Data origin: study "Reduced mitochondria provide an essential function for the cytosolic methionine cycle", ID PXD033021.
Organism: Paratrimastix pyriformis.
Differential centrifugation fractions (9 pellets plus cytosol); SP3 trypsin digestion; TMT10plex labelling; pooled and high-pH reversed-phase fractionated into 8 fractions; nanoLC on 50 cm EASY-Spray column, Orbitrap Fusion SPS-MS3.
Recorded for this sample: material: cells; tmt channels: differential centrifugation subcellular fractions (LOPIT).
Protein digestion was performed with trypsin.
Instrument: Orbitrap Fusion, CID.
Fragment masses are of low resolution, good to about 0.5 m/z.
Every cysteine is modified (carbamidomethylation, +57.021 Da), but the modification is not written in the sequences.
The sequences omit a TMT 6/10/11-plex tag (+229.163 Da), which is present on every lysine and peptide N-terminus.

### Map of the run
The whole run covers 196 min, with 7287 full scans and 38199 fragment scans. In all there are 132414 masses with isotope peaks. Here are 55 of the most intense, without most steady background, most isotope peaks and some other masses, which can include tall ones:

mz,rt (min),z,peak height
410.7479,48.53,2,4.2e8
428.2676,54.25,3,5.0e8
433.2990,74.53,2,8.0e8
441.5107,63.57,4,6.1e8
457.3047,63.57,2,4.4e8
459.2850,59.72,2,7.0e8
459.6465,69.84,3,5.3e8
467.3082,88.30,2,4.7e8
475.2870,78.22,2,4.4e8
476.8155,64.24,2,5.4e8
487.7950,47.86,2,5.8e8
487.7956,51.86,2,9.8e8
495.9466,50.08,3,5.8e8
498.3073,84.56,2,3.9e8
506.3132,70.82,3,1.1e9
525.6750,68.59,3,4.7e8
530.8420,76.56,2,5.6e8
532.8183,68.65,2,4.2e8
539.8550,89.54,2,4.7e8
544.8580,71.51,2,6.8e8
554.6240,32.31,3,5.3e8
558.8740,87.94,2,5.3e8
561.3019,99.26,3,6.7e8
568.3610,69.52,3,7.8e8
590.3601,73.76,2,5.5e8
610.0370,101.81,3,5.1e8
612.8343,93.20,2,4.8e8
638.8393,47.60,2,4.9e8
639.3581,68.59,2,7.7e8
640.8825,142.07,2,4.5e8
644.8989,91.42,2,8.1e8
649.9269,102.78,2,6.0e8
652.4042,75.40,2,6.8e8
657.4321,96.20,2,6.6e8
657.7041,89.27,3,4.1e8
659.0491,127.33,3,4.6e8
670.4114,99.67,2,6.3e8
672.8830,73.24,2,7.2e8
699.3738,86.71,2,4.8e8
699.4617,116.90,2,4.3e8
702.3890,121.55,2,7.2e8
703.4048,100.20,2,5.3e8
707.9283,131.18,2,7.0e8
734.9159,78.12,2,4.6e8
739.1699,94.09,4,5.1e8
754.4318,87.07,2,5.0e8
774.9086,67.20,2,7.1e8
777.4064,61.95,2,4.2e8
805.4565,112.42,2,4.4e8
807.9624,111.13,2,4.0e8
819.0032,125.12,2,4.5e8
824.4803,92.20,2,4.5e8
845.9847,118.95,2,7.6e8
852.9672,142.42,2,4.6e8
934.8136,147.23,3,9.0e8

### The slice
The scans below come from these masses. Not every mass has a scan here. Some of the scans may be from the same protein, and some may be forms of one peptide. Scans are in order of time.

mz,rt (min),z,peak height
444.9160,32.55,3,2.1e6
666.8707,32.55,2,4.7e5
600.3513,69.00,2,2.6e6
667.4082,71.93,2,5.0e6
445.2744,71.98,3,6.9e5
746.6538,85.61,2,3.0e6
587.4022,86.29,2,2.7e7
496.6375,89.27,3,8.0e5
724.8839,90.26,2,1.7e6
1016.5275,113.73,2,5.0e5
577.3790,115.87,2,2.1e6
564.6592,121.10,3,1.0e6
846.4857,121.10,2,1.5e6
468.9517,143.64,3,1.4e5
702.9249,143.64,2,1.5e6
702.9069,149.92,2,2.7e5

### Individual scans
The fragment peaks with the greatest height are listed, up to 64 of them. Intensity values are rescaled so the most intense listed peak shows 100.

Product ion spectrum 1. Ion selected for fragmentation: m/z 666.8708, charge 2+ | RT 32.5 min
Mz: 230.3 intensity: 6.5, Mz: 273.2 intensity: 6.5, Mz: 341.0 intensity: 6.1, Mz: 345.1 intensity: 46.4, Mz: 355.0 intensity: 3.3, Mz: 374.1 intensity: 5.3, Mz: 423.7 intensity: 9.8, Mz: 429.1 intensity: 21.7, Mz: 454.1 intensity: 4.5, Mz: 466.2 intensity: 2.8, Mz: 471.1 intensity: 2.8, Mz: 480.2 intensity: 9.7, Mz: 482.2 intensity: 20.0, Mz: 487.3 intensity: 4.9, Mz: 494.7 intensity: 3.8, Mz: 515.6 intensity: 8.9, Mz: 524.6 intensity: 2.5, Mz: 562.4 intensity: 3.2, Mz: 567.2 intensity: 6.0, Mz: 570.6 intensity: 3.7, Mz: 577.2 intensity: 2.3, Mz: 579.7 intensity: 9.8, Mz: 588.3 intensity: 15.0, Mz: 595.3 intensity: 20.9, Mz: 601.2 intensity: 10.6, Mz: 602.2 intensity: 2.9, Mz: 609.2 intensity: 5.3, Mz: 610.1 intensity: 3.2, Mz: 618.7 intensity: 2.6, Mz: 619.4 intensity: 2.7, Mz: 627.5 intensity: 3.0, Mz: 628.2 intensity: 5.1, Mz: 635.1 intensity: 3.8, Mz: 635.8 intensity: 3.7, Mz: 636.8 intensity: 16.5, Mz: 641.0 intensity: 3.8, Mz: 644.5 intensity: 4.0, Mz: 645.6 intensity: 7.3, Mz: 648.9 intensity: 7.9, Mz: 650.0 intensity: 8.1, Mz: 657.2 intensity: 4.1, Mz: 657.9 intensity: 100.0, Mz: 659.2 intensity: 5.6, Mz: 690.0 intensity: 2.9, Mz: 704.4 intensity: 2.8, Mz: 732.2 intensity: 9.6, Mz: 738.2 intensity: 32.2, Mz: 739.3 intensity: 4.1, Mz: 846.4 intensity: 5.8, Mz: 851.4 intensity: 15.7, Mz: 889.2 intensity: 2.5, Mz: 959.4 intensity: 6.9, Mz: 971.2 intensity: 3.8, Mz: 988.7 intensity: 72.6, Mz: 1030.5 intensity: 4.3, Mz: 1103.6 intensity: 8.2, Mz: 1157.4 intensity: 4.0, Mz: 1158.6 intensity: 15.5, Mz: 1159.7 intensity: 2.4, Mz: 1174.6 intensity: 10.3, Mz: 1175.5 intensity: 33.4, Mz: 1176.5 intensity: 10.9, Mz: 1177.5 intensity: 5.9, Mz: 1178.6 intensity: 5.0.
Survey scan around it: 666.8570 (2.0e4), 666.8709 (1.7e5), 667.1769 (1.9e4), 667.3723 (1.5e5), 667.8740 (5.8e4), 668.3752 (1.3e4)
Best hit: DHLHNLAQR 0.99
Assignments: b1 at 345.1, y3 at 374.1, b5^2 at 423.7, a2 at 454.1, b6^2 at 480.2, b2 at 482.2, y4 at 487.3, y8^2 at 494.7, a3 at 567.2, b3-H2O at 577.2, b8^2 at 579.7, b3 at 595.3, y5 at 601.2, y5 13C at 602.2, parent-H2O^2 at 657.9, a4 at 704.4, b4 at 732.2, y6 at 738.2, y6 13C at 739.3, b5 at 846.4, y7 at 851.4, b6 at 959.4, y8 at 988.7, b7 at 1030.5, b8 at 1158.6, b8 13C at 1159.7

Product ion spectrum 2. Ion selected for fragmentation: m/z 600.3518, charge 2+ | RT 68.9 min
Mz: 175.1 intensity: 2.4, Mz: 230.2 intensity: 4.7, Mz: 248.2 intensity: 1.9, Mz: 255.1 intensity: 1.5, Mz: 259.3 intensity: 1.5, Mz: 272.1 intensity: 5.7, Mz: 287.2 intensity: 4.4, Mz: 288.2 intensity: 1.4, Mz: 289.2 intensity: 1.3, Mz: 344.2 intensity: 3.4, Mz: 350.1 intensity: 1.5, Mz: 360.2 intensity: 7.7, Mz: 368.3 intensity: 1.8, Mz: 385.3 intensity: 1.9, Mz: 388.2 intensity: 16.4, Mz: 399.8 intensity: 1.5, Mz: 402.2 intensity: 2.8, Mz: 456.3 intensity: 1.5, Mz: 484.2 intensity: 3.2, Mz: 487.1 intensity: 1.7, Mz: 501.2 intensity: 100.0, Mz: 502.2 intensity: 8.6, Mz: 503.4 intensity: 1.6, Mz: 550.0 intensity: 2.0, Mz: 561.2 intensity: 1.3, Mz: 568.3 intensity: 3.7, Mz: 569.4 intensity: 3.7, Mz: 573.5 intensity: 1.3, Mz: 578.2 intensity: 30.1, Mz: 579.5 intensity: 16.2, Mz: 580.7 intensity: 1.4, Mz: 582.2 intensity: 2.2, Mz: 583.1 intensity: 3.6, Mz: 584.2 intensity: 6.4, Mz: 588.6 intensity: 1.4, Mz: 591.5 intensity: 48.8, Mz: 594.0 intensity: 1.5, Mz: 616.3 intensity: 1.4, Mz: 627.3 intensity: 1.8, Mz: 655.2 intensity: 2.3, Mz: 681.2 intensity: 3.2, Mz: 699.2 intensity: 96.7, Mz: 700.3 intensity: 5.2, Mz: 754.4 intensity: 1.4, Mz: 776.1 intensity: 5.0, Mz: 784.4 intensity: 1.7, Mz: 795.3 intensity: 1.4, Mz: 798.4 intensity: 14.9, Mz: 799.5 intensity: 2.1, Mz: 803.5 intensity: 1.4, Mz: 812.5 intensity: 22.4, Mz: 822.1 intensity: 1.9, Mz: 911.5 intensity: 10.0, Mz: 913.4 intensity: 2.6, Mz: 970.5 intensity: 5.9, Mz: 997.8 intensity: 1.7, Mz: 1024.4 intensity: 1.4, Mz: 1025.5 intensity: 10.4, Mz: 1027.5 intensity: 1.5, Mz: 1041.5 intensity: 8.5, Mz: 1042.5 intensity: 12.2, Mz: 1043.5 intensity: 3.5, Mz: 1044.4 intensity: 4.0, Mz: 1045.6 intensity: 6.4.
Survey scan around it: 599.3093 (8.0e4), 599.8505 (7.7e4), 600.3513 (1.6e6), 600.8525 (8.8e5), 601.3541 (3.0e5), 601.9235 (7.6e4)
Best hit: GTPVDVINR 0.99
Assignments: y1 at 175.1, y2-NH3 at 272.1, b1 at 287.2, a2 at 360.2, b2 at 388.2, y3 at 402.2, y4-NH3 at 484.2, y4 at 501.2, y4 13C at 502.2, b4 at 584.2, parent-H2O^2 at 591.5, b5-H2O at 681.2, b5 at 699.2, b5 13C at 700.3, b6 at 798.4, b6 13C at 799.5, y7 at 812.5, b7 at 911.5, y8 at 913.4, b8 at 1025.5

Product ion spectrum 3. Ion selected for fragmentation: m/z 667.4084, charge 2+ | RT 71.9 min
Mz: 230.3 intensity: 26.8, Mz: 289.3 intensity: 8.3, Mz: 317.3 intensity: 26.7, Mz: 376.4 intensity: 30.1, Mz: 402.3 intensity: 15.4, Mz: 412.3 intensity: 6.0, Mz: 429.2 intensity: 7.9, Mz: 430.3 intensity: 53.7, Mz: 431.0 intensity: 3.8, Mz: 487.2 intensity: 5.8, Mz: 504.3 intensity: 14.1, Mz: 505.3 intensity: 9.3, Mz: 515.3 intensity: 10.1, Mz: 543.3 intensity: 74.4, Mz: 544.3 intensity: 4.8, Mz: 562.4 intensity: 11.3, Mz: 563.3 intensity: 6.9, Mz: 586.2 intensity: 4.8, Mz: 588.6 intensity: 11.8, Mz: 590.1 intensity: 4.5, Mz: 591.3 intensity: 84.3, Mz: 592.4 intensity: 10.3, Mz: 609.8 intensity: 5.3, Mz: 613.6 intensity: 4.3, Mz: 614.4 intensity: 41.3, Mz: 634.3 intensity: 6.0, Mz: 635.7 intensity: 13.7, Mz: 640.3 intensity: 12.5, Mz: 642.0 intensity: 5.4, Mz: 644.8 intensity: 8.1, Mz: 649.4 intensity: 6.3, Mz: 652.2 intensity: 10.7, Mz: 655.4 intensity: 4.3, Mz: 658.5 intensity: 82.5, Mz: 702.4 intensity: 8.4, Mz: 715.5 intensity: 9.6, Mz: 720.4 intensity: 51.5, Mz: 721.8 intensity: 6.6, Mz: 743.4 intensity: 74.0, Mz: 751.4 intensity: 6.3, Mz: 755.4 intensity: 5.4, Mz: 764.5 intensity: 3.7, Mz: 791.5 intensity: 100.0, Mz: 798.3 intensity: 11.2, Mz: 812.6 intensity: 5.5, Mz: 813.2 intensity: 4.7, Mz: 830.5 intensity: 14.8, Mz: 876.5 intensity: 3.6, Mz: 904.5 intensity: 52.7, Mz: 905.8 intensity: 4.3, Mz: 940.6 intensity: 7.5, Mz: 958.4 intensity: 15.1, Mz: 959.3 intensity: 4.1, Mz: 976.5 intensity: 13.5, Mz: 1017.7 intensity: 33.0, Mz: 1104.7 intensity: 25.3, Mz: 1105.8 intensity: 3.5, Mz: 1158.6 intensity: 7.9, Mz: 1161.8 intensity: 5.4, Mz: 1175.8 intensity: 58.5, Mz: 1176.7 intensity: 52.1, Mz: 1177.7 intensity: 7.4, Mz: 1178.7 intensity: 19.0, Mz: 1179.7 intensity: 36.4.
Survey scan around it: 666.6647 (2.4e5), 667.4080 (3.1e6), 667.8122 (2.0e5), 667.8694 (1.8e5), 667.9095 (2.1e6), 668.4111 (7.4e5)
Best hit: SLLAESQK 0.99
Assignments: a1 at 289.3, b1 at 317.3, y1 at 376.4, a2 at 402.3, b2-H2O at 412.3, b2 at 430.3, y2-NH3 at 487.2, y2 at 504.3, a3 at 515.3, b3 at 543.3, b3 13C at 544.3, y3 at 591.3, y3 13C at 592.4, b4 at 614.4, parent-H2O^2 at 658.5, y4-H2O at 702.4, a5 at 715.5, y4 at 720.4, b5 at 743.4, y5 at 791.5, b6-H2O at 812.6, b6 at 830.5, y6 at 904.5, b7-H2O at 940.6, b7 at 958.4, b7 13C at 959.3, y7 at 1017.7

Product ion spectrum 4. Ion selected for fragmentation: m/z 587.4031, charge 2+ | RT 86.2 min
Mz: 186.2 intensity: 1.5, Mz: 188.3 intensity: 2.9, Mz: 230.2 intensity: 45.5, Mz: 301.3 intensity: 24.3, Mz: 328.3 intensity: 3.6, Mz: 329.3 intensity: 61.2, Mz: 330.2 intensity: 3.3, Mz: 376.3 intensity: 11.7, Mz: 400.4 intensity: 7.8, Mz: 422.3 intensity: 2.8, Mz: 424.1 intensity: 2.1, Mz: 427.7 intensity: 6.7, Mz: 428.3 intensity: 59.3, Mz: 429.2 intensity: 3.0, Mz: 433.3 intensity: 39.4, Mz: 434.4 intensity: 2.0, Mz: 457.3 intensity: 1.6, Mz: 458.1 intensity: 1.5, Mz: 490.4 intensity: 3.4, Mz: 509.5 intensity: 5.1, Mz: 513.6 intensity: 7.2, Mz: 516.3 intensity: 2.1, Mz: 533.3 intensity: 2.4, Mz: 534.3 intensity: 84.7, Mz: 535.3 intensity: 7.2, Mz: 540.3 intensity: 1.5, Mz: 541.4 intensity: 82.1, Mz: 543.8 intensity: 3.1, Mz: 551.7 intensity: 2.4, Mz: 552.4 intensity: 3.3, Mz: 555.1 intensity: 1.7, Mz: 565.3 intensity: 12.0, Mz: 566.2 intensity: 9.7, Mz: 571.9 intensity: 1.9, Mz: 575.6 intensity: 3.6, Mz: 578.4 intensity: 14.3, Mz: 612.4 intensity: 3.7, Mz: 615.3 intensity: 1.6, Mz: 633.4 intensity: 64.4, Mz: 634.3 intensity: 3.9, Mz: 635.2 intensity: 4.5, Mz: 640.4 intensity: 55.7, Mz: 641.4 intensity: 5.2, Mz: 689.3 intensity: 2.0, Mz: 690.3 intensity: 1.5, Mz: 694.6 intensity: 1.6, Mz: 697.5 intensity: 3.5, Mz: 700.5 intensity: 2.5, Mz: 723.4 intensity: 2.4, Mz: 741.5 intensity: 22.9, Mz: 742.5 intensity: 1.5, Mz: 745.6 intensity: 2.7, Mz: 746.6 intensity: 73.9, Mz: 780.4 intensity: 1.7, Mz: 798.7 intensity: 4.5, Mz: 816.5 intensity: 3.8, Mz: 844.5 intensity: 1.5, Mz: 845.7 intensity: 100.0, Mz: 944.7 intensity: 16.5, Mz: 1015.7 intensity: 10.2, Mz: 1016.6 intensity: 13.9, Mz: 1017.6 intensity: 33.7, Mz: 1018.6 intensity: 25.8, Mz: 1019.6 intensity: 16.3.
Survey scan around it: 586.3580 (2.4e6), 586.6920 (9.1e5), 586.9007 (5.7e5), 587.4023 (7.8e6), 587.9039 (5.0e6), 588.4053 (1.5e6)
Best hit: VVLVTGK 0.99
Assignments: a1 at 301.3, b1 at 329.3, y1 at 376.3, a2 at 400.4, b2 at 428.3, b2 13C at 429.2, y2 at 433.3, y2 13C at 434.4, y3-H2O at 516.3, y3 at 534.3, y3 13C at 535.3, b3 at 541.4, parent-H2O^2 at 578.4, y4 at 633.4, y4 13C at 634.3, b4 at 640.4, b4 13C at 641.4, b5 at 741.5, b5 13C at 742.5, y5 at 746.6, b6 at 798.7, y6 at 845.7

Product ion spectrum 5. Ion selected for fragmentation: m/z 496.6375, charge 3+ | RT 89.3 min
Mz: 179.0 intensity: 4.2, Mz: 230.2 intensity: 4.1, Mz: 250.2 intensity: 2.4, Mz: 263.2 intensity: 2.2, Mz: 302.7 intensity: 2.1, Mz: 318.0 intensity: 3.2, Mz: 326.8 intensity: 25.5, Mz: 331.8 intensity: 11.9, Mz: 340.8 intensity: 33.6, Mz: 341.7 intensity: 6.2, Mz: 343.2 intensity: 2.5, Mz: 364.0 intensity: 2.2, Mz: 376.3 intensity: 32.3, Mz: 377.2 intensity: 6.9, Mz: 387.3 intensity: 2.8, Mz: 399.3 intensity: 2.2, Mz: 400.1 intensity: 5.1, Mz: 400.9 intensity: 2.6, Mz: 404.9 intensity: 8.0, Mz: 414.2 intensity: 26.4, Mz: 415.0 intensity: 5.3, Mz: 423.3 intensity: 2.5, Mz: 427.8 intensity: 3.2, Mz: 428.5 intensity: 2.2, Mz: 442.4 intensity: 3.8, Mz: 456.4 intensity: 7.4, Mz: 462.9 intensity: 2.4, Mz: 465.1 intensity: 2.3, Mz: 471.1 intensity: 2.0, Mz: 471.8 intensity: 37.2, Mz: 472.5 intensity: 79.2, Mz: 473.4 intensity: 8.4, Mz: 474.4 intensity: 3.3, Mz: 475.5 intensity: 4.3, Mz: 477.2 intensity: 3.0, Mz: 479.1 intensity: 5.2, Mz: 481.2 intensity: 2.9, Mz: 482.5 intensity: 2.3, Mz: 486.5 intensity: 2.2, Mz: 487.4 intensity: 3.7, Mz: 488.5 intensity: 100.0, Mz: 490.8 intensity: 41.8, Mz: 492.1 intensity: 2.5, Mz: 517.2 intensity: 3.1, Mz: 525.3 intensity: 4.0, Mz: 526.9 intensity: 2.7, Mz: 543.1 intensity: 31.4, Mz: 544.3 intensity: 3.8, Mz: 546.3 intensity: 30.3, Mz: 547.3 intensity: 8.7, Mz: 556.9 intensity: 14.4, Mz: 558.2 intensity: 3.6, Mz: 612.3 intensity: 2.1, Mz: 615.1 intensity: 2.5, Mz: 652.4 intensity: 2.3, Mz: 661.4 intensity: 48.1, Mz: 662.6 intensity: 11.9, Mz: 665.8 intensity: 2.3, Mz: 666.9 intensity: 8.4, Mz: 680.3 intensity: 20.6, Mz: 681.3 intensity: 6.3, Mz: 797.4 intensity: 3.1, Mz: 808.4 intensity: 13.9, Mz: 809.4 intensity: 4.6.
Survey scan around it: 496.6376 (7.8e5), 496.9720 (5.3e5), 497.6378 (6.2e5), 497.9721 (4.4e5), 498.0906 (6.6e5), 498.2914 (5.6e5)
Best hit: IISHFDGLK 0.99
Assignments: b4^2 at 340.8, b1 at 343.2, y1 at 376.3, y1 13C at 377.2, y5^2 at 404.9, b5^2 at 414.2, b6^2 at 471.8, parent-H2O^3 at 490.8, b3-H2O at 525.3, y3 at 546.3, y3 13C at 547.3, b8^2 at 556.9, y4 at 661.4, b4 at 680.3, b4 13C at 681.3, y5 at 808.4

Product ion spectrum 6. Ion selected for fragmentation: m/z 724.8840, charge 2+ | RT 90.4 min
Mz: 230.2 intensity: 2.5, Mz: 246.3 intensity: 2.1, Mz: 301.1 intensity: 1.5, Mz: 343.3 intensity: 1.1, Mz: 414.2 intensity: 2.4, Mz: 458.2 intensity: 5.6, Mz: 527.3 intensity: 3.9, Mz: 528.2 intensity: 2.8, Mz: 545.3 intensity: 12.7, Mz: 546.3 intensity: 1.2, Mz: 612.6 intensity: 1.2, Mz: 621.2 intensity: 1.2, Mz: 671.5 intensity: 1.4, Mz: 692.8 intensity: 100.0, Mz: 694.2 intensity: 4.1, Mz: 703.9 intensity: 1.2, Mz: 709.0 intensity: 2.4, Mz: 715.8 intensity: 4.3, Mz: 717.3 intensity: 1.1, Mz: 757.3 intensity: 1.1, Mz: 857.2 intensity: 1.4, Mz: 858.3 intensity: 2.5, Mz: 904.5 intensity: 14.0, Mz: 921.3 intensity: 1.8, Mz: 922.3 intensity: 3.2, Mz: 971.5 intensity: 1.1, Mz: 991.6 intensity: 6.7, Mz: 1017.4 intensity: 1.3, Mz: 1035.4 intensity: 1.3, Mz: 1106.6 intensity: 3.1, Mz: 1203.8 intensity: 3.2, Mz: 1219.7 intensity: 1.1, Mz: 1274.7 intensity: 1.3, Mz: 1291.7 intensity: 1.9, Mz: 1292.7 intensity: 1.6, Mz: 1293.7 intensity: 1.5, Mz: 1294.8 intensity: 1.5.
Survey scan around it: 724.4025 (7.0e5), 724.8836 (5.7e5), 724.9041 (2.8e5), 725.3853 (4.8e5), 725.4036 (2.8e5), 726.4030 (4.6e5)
Best hit: IDYAPDIGEAR 0.99
Assignments: y2 at 246.3, y4-H2O at 414.2, b2 at 458.2, y5-H2O at 527.3, y5 at 545.3, y5 13C at 546.3, b4 at 692.8, parent-H2O^2 at 715.8, b6 at 904.5, y9 at 991.6, y10 at 1106.6, b9 at 1203.8, b10 at 1274.7

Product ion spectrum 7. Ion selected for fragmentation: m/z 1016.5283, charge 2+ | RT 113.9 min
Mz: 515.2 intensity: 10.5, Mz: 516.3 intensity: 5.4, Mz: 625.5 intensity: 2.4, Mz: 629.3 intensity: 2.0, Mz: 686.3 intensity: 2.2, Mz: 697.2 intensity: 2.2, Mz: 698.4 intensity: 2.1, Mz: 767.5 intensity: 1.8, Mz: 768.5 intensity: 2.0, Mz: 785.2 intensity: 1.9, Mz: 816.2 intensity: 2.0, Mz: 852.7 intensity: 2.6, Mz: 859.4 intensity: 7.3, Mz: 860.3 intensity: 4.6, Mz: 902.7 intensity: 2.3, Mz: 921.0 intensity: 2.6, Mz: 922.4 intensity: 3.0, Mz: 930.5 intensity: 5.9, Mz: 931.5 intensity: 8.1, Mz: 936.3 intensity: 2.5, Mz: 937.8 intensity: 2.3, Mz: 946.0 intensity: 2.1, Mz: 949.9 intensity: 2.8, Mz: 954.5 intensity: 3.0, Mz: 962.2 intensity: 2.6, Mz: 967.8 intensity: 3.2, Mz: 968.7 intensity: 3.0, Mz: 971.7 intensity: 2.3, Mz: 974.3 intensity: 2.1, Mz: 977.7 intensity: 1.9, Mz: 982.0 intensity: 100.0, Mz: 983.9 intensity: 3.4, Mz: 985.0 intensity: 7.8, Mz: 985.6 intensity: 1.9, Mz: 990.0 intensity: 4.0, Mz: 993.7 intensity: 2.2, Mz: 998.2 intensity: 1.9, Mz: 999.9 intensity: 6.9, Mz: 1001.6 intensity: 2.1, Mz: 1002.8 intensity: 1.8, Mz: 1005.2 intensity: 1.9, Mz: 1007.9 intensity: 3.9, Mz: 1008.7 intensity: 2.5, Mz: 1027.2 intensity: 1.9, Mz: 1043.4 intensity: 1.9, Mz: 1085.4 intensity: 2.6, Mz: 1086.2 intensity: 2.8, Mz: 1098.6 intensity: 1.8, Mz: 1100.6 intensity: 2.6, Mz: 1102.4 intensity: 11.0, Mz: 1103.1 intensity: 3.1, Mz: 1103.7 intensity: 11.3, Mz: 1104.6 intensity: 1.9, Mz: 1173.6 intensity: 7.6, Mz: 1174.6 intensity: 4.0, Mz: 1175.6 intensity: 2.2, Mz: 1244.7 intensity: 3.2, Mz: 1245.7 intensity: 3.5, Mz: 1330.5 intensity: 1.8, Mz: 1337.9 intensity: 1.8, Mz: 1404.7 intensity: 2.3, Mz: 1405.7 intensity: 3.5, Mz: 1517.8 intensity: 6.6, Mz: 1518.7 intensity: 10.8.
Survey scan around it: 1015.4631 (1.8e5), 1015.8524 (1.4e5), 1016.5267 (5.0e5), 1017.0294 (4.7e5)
Best hit: AVDLCAAPGSWSQVVSR 0.90
Assignments: b3 at 515.2, b6 at 859.4, b6 13C at 860.3, y8-NH3 at 931.5, y10 at 1102.4, y11 at 1173.6, y11 13C at 1174.6, y12 at 1244.7, y13 at 1404.7, y14 at 1517.8

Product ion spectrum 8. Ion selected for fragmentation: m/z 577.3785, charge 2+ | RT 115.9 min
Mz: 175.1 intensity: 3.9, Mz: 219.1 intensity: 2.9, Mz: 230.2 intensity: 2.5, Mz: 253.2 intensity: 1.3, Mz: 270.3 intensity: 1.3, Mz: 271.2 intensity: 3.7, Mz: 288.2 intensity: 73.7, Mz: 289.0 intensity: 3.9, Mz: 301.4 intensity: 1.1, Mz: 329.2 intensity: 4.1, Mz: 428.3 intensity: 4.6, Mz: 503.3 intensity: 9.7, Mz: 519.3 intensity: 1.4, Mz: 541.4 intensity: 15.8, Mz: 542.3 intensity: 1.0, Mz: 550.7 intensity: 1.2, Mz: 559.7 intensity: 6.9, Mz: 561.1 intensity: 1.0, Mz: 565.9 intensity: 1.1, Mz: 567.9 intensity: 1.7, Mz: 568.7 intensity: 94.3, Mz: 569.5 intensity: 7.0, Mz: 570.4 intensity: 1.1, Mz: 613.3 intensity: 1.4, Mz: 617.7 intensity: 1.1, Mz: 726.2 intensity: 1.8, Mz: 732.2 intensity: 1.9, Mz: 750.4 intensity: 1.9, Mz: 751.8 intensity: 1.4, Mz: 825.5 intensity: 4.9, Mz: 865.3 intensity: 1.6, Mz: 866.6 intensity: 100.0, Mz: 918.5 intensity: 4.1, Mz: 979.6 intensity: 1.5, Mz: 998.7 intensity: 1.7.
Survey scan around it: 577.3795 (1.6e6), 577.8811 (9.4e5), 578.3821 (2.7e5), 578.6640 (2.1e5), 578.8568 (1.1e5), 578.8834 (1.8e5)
Best hit: VVLVEPLR 0.50
Assignments: y1 at 175.1, y2-NH3 at 271.2, y2 at 288.2, b1 at 329.2, b2 at 428.3, b3 at 541.4, b3 13C at 542.3, parent-H2O^2 at 568.7, y7 at 825.5, b6 at 866.6, b7 at 979.6

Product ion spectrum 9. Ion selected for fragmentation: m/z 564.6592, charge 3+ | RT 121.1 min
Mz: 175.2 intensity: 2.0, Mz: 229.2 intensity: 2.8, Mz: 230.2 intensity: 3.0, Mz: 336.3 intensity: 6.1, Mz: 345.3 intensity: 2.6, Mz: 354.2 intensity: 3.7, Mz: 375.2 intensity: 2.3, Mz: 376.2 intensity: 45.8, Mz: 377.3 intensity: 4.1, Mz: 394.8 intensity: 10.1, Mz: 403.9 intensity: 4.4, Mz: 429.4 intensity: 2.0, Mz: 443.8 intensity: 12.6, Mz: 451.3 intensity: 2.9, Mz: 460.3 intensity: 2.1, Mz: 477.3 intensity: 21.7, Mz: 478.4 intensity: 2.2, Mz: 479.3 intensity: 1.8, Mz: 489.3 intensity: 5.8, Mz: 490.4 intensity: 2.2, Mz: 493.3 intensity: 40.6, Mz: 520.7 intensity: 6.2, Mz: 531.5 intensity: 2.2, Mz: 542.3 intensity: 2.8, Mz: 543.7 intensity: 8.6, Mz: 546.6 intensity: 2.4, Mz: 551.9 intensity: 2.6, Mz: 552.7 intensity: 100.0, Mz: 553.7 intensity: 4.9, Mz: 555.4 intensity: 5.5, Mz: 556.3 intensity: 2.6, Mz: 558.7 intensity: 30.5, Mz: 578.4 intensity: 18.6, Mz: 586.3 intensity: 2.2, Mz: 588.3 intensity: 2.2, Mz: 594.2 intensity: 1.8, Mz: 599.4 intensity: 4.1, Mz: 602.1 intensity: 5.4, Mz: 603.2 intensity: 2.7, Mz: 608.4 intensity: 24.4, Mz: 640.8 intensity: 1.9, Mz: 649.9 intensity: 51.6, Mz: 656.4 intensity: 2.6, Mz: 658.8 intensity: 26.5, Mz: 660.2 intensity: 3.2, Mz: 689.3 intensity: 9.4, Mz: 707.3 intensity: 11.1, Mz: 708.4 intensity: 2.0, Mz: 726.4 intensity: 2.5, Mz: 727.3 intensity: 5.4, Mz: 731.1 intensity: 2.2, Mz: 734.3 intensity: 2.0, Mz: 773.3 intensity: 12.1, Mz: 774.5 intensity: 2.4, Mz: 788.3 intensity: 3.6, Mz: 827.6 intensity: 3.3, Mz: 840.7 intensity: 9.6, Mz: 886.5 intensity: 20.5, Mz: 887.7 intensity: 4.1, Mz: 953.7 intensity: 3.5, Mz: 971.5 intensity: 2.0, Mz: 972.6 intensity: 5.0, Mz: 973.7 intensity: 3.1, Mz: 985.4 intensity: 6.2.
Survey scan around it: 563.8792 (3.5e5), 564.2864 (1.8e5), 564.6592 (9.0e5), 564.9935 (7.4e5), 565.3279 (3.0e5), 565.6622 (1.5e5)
Best hit: EDWLLVETTK 0.99
Assignments: y1 at 376.2, y1 13C at 377.3, y5-H2O^2 at 394.8, y5^2 at 403.9, b5^2 at 443.8, y2 at 477.3, y2 13C at 478.4, b6^2 at 493.3, parent-H2O^3 at 558.7, y3 at 578.4, b8^2 at 608.4, b9-H2O^2 at 649.9, b3 at 660.2, y4-H2O at 689.3, y4 at 707.3, y4 13C at 708.4, b4 at 773.3, b5 at 886.5, b5 13C at 887.7, b6 at 985.4

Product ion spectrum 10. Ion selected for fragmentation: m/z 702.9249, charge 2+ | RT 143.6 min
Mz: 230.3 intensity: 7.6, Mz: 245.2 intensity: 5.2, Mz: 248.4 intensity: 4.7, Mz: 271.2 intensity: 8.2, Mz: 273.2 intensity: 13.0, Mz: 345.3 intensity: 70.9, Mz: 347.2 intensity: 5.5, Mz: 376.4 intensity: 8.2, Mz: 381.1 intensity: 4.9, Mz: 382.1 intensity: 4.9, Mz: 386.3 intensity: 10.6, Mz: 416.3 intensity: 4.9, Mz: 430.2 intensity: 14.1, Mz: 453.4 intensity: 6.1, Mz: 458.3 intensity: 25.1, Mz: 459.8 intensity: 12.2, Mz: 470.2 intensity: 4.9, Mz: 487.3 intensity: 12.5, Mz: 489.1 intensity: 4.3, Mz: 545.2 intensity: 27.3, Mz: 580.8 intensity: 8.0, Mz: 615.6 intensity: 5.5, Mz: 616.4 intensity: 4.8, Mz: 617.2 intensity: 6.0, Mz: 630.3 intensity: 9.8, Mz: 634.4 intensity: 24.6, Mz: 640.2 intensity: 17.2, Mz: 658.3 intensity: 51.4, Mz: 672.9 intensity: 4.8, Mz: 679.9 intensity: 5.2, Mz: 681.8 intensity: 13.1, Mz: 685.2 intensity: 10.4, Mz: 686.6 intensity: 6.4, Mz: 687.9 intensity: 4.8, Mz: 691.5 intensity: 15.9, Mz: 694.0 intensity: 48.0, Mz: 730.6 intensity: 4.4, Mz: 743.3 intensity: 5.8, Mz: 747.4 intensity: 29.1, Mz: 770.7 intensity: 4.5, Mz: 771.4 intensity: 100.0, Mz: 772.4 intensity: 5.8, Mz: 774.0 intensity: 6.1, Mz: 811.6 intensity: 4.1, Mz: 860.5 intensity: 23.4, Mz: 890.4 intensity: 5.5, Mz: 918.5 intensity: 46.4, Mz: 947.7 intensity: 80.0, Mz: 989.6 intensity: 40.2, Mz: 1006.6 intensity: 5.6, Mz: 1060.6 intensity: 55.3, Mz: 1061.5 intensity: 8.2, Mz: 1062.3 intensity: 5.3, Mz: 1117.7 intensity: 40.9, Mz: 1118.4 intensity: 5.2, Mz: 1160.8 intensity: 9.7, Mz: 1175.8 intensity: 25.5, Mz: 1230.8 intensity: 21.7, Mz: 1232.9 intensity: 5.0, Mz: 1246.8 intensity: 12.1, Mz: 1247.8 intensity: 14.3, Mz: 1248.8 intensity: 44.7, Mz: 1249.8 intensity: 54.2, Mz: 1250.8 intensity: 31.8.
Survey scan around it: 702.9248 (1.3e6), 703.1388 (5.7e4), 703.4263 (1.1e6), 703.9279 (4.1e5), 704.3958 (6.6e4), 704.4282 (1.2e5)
Best hit: DISLLFAQLR 0.99
Assignments: y2-NH3 at 271.2, b1 at 345.3, y3 at 416.3, a2 at 430.2, b2 at 458.3, y4-NH3 at 470.2, y4 at 487.3, b3 at 545.2, y5-NH3 at 617.2, y5 at 634.4, b4 at 658.3, parent-H2O^2 at 694.0, y6 at 747.4, b5 at 771.4, b5 13C at 772.4, y7 at 860.5, b6 at 918.5, y8 at 947.7, b7 at 989.6, y9 at 1060.6, y9 13C at 1061.5, b8 at 1117.7, b9 at 1230.8

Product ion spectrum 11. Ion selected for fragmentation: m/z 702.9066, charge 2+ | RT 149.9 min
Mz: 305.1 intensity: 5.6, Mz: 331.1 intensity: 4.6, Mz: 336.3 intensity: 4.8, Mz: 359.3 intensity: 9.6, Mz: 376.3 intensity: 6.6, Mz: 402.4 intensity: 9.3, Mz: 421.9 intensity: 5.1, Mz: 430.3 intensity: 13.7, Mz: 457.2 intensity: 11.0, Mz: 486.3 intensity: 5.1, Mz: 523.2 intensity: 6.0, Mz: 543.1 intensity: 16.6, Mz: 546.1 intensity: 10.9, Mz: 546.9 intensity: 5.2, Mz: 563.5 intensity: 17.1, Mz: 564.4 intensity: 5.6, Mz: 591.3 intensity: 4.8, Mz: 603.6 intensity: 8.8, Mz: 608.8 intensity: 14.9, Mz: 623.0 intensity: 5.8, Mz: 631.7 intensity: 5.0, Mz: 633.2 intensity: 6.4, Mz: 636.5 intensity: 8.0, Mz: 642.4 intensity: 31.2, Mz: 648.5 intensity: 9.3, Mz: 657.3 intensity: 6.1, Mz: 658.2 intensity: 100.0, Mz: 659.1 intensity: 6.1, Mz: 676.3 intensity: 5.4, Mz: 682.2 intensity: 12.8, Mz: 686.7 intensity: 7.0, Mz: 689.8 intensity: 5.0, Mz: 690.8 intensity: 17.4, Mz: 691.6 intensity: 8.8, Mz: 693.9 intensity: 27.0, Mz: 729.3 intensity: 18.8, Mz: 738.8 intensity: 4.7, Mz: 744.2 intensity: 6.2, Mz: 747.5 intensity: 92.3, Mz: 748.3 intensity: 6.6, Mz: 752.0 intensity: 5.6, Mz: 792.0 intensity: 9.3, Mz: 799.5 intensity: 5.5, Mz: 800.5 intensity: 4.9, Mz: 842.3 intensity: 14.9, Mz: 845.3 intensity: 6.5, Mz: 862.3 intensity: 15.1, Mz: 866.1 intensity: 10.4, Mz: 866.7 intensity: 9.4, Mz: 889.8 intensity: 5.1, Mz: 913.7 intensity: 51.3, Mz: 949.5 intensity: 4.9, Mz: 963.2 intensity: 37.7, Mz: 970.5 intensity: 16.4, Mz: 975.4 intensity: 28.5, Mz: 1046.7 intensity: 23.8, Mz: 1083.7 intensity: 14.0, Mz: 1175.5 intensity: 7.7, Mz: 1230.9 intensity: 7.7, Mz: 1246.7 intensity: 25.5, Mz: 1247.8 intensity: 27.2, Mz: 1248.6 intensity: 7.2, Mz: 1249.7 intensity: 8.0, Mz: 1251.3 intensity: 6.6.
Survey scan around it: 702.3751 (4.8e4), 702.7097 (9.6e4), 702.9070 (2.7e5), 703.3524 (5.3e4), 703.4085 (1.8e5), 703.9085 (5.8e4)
Best hit: EALDALAGLFR 0.99
Assignments: y2-NH3 at 305.1, a1 at 331.1, b1 at 359.3, a2 at 402.4, b2 at 430.3, b3 at 543.1, y5 at 563.5, y5 13C at 564.4, b4 at 658.2, b4 13C at 659.1, y6 at 676.3, parent-H2O^2 at 693.9, b5 at 729.3, y7 at 747.5, y7 13C at 748.3, b6 at 842.3, y8 at 862.3, b7 at 913.7, b8 at 970.5, y9 at 975.4, y10 at 1046.7, b9 at 1083.7, b10 at 1230.9

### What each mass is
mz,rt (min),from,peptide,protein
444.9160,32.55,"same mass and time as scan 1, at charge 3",DHLHNLAQR,SH3 domain-containing protein (A0ABQ8UNQ7)
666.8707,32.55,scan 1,DHLHNLAQR,SH3 domain-containing protein (A0ABQ8UNQ7)
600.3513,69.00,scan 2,GTPVDVINR,Serine/threonine-protein phosphatase 6 regulatory ankyrin repeat subunit B (A0ABQ8UNZ6)
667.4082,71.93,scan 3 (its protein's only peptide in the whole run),SLLAESQK,Uncharacterized protein (A0ABQ8UKR0) (rests on one peptide)
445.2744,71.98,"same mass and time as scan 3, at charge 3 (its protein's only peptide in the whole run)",SLLAESQK,Uncharacterized protein (A0ABQ8UKR0) (rests on one peptide)
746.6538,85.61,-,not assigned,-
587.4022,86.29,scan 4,VVLVTGK,Adenylate kinase (A0ABQ8UE67)
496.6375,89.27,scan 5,IISHFDGLK,Putative tRNA (cytidine(32)/guanosine(34)-2'-O)-methyltransferase (A0ABQ8UR94)
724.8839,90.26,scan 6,IDYAPDIGEAR,Serine/threonine-protein phosphatase 6 regulatory ankyrin repeat subunit B (A0ABQ8UNZ6)
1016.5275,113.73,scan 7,AVDLCAAPGSWSQVVSR,Putative tRNA (cytidine(32)/guanosine(34)-2'-O)-methyltransferase (A0ABQ8UR94)
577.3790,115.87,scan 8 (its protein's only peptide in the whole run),VVLVEPLR (uncertain),"Hexosyltransferase (A0ABQ8UUN3), if the peptide is right (rests on one peptide)"
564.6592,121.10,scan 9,EDWLLVETTK,SH3 domain-containing protein (A0ABQ8UNQ7)
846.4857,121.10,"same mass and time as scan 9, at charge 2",EDWLLVETTK,SH3 domain-containing protein (A0ABQ8UNQ7)
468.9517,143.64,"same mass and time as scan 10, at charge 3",DISLLFAQLR,Putative tRNA (cytidine(32)/guanosine(34)-2'-O)-methyltransferase (A0ABQ8UR94)
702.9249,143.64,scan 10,DISLLFAQLR,Putative tRNA (cytidine(32)/guanosine(34)-2'-O)-methyltransferase (A0ABQ8UR94)
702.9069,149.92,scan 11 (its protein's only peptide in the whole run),EALDALAGLFR,Uncharacterized protein (A0ABQ8UNF9) (rests on one peptide)

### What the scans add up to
- Scans 1 and 9: 2 peptides of SH3 domain-containing protein (PAPYR_3065, A0ABQ8UNQ7). These scans cover residues 39-48 and 208-216 of its 380 residues.
- Scans 2 and 6: 2 peptides of Serine/threonine-protein phosphatase 6 regulatory ankyrin repeat subunit B (PAPYR_4756, A0ABQ8UNZ6). These scans cover residues 189-197 and 618-628 of its 810 residues.
- Scans 5, 7 and 10: 3 peptides of Putative tRNA (cytidine(32)/guanosine(34)-2'-O)-methyltransferase (PAPYR_2419, A0ABQ8UR94). These scans cover residues 45-61, 101-109 and 162-171 of its 295 residues.